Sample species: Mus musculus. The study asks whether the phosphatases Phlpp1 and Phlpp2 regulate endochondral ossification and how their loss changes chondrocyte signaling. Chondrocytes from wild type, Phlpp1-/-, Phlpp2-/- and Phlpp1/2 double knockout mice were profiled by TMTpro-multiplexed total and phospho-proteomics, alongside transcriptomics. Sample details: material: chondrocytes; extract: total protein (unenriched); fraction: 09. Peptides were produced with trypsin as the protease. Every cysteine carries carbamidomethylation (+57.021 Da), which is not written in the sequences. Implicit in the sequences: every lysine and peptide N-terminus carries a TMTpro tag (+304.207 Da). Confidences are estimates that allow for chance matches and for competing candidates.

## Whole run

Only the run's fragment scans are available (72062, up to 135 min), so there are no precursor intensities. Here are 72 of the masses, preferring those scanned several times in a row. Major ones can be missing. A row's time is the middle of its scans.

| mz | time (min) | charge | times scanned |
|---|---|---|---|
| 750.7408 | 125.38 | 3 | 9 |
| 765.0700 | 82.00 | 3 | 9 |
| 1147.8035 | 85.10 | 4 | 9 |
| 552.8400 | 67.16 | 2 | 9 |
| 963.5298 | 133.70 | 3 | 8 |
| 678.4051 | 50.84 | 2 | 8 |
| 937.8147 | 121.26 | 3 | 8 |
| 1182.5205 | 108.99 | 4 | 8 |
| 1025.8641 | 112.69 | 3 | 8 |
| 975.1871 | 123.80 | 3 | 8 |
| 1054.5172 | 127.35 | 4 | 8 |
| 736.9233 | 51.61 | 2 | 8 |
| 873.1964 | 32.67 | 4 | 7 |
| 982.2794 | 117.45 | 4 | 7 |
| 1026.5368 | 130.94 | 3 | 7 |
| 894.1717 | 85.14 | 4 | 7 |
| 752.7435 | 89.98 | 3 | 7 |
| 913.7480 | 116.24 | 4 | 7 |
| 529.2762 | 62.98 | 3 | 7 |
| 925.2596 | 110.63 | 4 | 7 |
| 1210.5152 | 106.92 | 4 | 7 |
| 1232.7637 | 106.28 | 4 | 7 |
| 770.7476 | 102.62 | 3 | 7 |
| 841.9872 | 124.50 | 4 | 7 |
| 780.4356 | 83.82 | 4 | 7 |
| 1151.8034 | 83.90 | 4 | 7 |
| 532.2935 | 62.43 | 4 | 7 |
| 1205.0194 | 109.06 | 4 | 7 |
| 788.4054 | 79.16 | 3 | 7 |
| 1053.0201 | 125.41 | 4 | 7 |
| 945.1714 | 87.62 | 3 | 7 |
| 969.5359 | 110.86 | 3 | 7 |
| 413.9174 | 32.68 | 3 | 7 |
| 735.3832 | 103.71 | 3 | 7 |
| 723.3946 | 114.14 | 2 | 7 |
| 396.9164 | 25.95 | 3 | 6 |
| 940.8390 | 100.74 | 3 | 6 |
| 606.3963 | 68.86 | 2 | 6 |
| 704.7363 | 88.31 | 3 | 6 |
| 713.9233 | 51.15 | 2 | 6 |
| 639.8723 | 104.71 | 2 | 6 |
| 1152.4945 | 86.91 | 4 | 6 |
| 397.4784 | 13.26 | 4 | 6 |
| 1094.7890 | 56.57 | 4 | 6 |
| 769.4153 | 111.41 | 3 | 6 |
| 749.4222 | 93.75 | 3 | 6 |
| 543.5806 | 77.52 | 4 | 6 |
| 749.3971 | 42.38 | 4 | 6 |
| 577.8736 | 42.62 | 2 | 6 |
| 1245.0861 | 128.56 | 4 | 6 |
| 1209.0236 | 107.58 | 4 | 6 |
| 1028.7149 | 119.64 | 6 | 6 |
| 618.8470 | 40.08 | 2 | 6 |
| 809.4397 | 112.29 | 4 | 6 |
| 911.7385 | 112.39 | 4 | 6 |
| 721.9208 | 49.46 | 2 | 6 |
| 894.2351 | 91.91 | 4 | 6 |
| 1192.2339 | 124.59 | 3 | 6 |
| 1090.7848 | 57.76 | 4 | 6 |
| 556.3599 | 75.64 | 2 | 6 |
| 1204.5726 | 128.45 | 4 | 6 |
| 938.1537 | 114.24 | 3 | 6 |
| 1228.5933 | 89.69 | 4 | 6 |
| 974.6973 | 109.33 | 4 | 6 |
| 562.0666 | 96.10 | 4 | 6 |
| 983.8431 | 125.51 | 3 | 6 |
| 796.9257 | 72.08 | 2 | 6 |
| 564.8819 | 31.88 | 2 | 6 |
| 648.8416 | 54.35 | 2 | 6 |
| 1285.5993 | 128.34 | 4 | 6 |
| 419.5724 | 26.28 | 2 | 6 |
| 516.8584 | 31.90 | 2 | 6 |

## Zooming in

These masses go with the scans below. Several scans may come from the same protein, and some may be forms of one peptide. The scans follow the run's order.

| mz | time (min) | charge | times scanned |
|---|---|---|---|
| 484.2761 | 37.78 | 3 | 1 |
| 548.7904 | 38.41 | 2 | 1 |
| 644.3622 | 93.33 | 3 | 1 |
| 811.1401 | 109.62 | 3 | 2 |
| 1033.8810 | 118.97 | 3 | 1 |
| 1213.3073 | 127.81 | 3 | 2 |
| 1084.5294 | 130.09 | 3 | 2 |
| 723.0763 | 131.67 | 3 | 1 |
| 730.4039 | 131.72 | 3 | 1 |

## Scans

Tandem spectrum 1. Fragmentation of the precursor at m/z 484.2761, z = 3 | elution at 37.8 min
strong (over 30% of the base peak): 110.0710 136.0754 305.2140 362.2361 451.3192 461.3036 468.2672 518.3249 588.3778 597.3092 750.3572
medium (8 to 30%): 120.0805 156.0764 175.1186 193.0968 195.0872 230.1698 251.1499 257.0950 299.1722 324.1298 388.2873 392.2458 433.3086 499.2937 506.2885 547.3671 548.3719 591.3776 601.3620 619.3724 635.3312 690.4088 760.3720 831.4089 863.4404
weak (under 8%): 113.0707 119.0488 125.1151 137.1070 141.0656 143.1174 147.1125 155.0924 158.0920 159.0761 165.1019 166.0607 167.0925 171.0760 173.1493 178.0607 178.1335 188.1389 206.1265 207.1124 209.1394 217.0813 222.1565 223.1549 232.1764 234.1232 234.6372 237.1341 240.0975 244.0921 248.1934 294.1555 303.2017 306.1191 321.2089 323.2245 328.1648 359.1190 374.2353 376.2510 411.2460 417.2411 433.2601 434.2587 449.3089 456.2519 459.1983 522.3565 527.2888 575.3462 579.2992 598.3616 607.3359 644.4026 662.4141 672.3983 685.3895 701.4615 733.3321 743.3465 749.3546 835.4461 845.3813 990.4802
Shortlist:
1. SNEDLHK 99%
Peak assignments: H immonium (110.0710), whole tag (305.2140), internal-NED (359.1190), b1 (392.2458), y1-18 (433.3086), y1 (451.3192), b2 (506.2885), y2 (588.3778), a3 (607.3359), b3 (635.3312), y3 (701.4615), b4-17 (733.3321), b4 (750.3572), a5 (835.4461), b5 (863.4404)

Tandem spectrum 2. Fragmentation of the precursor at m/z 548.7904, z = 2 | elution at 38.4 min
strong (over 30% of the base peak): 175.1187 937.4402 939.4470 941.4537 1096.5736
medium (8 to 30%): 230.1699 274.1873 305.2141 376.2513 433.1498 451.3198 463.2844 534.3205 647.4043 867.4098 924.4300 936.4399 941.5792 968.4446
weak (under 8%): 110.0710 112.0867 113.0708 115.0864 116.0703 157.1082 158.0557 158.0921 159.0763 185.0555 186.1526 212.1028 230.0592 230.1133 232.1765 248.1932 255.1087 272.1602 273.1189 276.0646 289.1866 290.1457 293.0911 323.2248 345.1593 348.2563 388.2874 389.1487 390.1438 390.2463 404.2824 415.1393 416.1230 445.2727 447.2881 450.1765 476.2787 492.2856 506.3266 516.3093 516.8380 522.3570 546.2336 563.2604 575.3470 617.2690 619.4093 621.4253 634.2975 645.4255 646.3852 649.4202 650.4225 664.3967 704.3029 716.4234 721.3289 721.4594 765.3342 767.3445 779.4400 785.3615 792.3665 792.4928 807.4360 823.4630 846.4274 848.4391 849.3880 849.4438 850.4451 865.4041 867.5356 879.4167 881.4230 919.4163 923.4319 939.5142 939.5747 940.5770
Shortlist:
1. ASALCDR 99%
Peak assignments: R-17 immonium (112.0867), y1-18 (157.1082), y1-17 (158.0921), y1 (175.1187), internal-SAL (272.1602), y2-17 (273.1189), y2 (290.1457), whole tag (305.2141), internal-ALC (345.1593), a1 (348.2563), b1 (376.2513), internal-LCD (389.1487), y3-17 (433.1498), b2-18 (445.2727), y3 (450.1765), b2 (463.2844), a3 (506.3266), b3-18 (516.3093), b3 (534.3205), y4-17 (546.2336), y4 (563.2604), y5-17 (617.2690), a4 (619.4093), y5 (634.2975), b4 (647.4043), y6-17 (704.3029), y6 (721.3289), a5 (779.4400), b5 (807.4360), parent (1096.5736)

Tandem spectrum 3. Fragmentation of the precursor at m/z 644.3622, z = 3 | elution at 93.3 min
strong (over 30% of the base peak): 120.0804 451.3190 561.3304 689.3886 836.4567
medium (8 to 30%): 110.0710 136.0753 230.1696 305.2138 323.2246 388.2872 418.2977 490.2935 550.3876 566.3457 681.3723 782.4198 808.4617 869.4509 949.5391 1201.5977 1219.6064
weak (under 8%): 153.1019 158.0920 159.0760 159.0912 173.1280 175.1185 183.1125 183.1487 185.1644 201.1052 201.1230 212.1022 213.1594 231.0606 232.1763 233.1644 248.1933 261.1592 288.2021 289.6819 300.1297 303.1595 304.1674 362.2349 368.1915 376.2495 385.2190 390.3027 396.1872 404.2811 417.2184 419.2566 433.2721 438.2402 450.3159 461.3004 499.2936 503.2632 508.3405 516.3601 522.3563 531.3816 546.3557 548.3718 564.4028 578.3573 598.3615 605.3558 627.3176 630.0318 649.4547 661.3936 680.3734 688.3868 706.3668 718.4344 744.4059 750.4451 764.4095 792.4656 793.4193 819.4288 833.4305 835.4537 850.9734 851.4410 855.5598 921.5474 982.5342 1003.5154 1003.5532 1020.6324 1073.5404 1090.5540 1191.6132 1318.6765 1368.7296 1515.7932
Shortlist:
1. NAAQFLLSTN(deam)DK 99%
Peak assignments: F immonium (120.0804), internal-LS-28 (173.1280), internal-LS-18 (183.1125), internal-LS (201.1230), internal-N(deam)D (231.0606), internal-FL-28 (233.1644), internal-FL (261.1592), whole tag (305.2138), b1 (419.2566), y1 (451.3190), b2 (490.2935), b3 (561.3304), y2 (566.3457), a4 (661.3936), y3 (681.3723), b4 (689.3886), y4-18 (764.4095), y4 (782.4198), a5 (808.4617), b5-17 (819.4288), b5 (836.4567), y5-18 (851.4410), y5 (869.4509), a6 (921.5474), b6 (949.5391), y6 (982.5342)

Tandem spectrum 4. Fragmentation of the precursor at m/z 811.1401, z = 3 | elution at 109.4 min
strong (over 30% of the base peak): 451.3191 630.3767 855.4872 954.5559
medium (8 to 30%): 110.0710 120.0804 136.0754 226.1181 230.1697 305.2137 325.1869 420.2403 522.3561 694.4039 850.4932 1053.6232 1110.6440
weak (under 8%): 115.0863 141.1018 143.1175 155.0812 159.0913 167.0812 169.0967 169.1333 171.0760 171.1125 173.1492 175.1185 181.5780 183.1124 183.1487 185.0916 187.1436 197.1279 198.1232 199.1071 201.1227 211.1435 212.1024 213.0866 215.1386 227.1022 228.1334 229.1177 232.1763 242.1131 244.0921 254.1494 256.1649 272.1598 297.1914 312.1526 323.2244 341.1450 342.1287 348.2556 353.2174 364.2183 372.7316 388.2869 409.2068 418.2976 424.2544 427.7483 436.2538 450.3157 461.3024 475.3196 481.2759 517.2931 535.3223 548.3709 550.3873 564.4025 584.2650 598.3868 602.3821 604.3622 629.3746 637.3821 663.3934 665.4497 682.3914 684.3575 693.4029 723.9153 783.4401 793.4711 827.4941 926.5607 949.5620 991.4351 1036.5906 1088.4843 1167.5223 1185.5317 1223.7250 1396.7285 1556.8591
Shortlist:
1. DPLPQVVGLTASVGVGDAK 99%
Peak assignments: internal-GL-28 (143.1175), internal-GL (171.1125), internal-PL-28 (183.1487), internal-LT-28 (187.1436), internal-LT-18 (197.1279), internal-PQ-28 (198.1232), internal-PL (211.1435), internal-LT (215.1386), internal-PQ (226.1181), internal-QV (228.1334), internal-GDA (244.0921), internal-GLT-18 (254.1494), internal-VVG (256.1649), internal-GLT (272.1598), whole tag (305.2137), internal-PQV (325.1869), b1 (420.2403), internal-PQVV (424.2544), internal-PLPQ (436.2538), y1 (451.3191), internal-PQVVG (481.2759), b2 (517.2931), y2 (522.3561), internal-PLPQV (535.3223), a3 (602.3821), b3 (630.3767), y3 (637.3821), y4 (694.4039), y5 (793.4711), a5 (827.4941), y6 (850.4932), b5 (855.4872), a6 (926.5607), y7 (949.5620), b6 (954.5559), y8 (1036.5906), b7 (1053.6232), b8 (1110.6440), b9 (1223.7250)

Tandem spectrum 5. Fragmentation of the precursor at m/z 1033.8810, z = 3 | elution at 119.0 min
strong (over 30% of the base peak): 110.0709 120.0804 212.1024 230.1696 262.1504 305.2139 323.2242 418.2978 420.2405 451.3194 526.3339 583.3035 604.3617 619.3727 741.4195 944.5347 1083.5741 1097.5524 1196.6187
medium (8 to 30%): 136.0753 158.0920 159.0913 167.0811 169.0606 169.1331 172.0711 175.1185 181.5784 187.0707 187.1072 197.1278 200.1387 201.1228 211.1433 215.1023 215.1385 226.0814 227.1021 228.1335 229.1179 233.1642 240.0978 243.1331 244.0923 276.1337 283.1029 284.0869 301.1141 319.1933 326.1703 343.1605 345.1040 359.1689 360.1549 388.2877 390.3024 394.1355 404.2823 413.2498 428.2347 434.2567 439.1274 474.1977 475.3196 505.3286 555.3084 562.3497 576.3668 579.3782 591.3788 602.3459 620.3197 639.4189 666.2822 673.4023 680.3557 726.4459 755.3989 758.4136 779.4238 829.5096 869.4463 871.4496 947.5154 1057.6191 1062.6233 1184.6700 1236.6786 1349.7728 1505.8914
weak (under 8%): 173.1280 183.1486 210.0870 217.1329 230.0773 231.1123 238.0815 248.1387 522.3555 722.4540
Shortlist: unassigned

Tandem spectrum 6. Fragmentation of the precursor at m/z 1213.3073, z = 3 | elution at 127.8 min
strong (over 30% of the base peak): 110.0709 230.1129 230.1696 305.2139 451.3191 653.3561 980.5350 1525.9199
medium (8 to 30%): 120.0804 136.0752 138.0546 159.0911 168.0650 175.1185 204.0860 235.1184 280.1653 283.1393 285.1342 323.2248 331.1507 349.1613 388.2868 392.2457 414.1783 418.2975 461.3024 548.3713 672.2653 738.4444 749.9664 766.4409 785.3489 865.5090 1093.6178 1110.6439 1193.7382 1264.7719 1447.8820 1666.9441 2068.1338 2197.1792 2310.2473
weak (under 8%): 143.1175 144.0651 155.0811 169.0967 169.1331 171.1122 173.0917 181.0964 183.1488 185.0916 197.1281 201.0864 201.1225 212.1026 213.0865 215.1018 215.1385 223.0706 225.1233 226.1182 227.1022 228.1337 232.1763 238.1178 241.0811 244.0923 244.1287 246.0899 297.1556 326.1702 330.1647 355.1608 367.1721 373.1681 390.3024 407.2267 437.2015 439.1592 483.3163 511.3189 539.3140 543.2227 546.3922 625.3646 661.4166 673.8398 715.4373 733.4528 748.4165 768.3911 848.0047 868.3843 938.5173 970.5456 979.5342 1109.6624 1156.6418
Shortlist:
1. SFNIVDIKPANMEELTEVITAAEFHPN 99%
Peak assignments: H immonium (110.0709), F immonium (120.0804), internal-TA-18 (155.0811), internal-PA (169.0967), internal-TA (173.0917), internal-LT-18 (197.1281), internal-AE (201.0864), y2-18 (212.1026), y2-17 (213.0865), internal-VD (215.1018), internal-LT (215.1385), internal-TAA-18 (226.1182), internal-NI (228.1337), y2 (230.1129), internal-HP (235.1184), internal-TAA (244.1287), internal-NM (246.0899), internal-PAN (283.1393), internal-FH (285.1342), whole tag (305.2139), internal-TEV (330.1647), y3-18 (349.1613), y3 (367.1721), internal-TAAE (373.1681), b1 (392.2457), internal-EFH (414.1783), a2 (511.3189), b2 (539.3140), internal-PANME (543.2227), internal-IK (546.3922), a3 (625.3646), b3 (653.3561), internal-DIK (661.4166), internal-PANMEE (672.2653), internal-KPAN (715.4373), a4 (738.4444), b4 (766.4409), y7 (785.3489), b5 (865.5090), b6 (980.5350), b7 (1093.6178), b8 (1525.9199), b13 (2068.1338), b14 (2197.1792), b15 (2310.2473)

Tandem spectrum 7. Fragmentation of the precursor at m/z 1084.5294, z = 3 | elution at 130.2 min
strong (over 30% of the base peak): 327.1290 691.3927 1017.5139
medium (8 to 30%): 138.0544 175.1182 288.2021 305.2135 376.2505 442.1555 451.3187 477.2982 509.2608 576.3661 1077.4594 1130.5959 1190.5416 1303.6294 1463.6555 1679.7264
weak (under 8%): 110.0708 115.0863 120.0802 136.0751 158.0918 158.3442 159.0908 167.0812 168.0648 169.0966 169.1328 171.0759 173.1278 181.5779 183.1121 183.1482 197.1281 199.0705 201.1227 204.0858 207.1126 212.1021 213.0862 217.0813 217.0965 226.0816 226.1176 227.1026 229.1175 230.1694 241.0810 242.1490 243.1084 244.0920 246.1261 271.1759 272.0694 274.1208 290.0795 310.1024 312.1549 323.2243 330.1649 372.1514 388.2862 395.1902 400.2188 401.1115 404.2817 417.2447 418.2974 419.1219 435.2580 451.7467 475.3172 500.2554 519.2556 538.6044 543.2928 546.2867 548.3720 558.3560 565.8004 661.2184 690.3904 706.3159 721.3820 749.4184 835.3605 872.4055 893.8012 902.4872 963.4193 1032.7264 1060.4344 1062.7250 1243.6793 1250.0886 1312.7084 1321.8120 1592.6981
Shortlist:
1. ATVDPNDILSELSECLINQECEEIR 99%
Peak assignments: y1-17 (158.0918), internal-TV-28 (173.1278), y1 (175.1182), internal-TV-18 (183.1121), internal-SE-18 (199.0705), internal-TV (201.1227), internal-PN (212.1021), internal-DP (213.0862), internal-SE (217.0813), internal-DI (229.1175), internal-NQ (243.1084), internal-CL-28 (246.1261), y2-17 (271.1759), internal-EC-18 (272.0694), internal-CL (274.1208), y2 (288.2021), internal-EC (290.0795), whole tag (305.2135), internal-VDP (312.1549), internal-DPN (327.1290), internal-LSE (330.1649), internal-NQE (372.1514), b1 (376.2505), y3-17 (400.2188), internal-ECE-18 (401.1115), y3 (417.2447), internal-ECE (419.1219), internal-DPND (442.1555), b2 (477.2982), y4 (546.2867), a3 (548.3720), b3-18 (558.3560), b3 (576.3661), b4 (691.3927), y5 (706.3159), y6 (835.3605), b6 (902.4872), y7 (963.4193), b7 (1017.5139), y8-17 (1060.4344), y8 (1077.4594), b8 (1130.5959), y9 (1190.5416), b9 (1243.6793), y10 (1303.6294), b10-18 (1312.7084), y11 (1463.6555), y12 (1592.6981), y13 (1679.7264)

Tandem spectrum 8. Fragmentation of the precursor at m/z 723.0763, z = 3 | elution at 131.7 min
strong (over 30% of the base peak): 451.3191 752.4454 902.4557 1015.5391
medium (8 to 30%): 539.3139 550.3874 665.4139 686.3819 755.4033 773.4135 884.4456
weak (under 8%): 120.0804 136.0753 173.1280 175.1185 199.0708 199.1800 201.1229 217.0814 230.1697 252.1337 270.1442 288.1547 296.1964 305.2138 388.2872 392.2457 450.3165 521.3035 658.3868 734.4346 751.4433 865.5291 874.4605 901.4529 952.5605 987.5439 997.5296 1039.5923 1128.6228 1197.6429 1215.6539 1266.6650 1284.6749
Shortlist:
1. SFFSEIISSISDVK 99%
Peak assignments: F immonium (120.0804), internal-IS-28 (173.1280), internal-SE-18 (199.0708), internal-IS (201.1229), internal-SE (217.0814), internal-ISS-18 (270.1442), internal-ISS (288.1547), whole tag (305.2138), b1 (392.2457), y1 (451.3191), b2-18 (521.3035), b2 (539.3139), y2 (550.3874), a3 (658.3868), y3 (665.4139), b3 (686.3819), y4-18 (734.4346), y4 (752.4454), b4-18 (755.4033), b4 (773.4135), y5 (865.5291), a5 (874.4605), b5-18 (884.4456), b5 (902.4557), y6 (952.5605), a6 (987.5439), b6-18 (997.5296), b6 (1015.5391), y7 (1039.5923), b7 (1128.6228), b8-18 (1197.6429), b8 (1215.6539), b9-18 (1284.6749)

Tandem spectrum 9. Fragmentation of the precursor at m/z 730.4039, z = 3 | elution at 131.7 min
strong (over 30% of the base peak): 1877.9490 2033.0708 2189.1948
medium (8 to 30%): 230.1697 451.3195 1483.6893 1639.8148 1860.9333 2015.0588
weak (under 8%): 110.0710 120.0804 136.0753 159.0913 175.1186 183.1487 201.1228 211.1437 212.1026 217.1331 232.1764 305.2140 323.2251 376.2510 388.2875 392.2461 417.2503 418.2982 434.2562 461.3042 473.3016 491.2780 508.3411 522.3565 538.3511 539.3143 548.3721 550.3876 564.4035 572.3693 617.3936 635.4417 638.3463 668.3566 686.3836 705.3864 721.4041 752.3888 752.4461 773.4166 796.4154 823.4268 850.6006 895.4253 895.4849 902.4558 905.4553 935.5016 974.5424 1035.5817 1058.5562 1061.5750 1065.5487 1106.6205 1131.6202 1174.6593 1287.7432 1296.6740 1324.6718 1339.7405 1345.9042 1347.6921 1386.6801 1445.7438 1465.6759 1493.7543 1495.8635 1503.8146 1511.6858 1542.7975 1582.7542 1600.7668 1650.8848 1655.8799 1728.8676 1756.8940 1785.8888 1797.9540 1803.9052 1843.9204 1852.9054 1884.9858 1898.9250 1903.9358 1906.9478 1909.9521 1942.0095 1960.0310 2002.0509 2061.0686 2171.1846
Shortlist: unidentified

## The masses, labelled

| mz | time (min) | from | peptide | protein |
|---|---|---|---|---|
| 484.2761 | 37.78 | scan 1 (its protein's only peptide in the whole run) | SNEDLHK | Mrpl47 (rests on one peptide) |
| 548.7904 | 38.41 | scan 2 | ASALCDR | Ppp2r2a (or a close relative) |
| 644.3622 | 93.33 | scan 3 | NAAQFLLSTN(deam)DK | Ppp2r2a |
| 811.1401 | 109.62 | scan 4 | DPLPQVVGLTASVGVGDAK | Rigi |
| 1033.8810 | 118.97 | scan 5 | unknown | - |
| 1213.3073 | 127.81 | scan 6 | SFNIVDIKPANMEELTEVITAAEFHPN | Ppp2r2a |
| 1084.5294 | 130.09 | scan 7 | ATVDPNDILSELSECLINQECEEIR | Rigi |
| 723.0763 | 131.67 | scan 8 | SFFSEIISSISDVK | Ppp2r2a (or a close relative) |
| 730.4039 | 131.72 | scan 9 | unknown | - |

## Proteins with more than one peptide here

- Scans 2, 3, 6 and 8: 4 peptides of Serine/threonine-protein phosphatase 2A 55 kDa regulatory subunit B alpha isoform (Ppp2r2a, Q6P1F6). These scans cover residues 106-117, 211-237, 258-264 and 279-292 of its 447 residues. 2 of the peptides could also come from a close relative.
- Scans 4 and 7: 2 peptides of Antiviral innate immune response receptor RIG-I (Rigi, Q6Q899). These scans cover residues 116-140 and 401-419 of its 926 residues.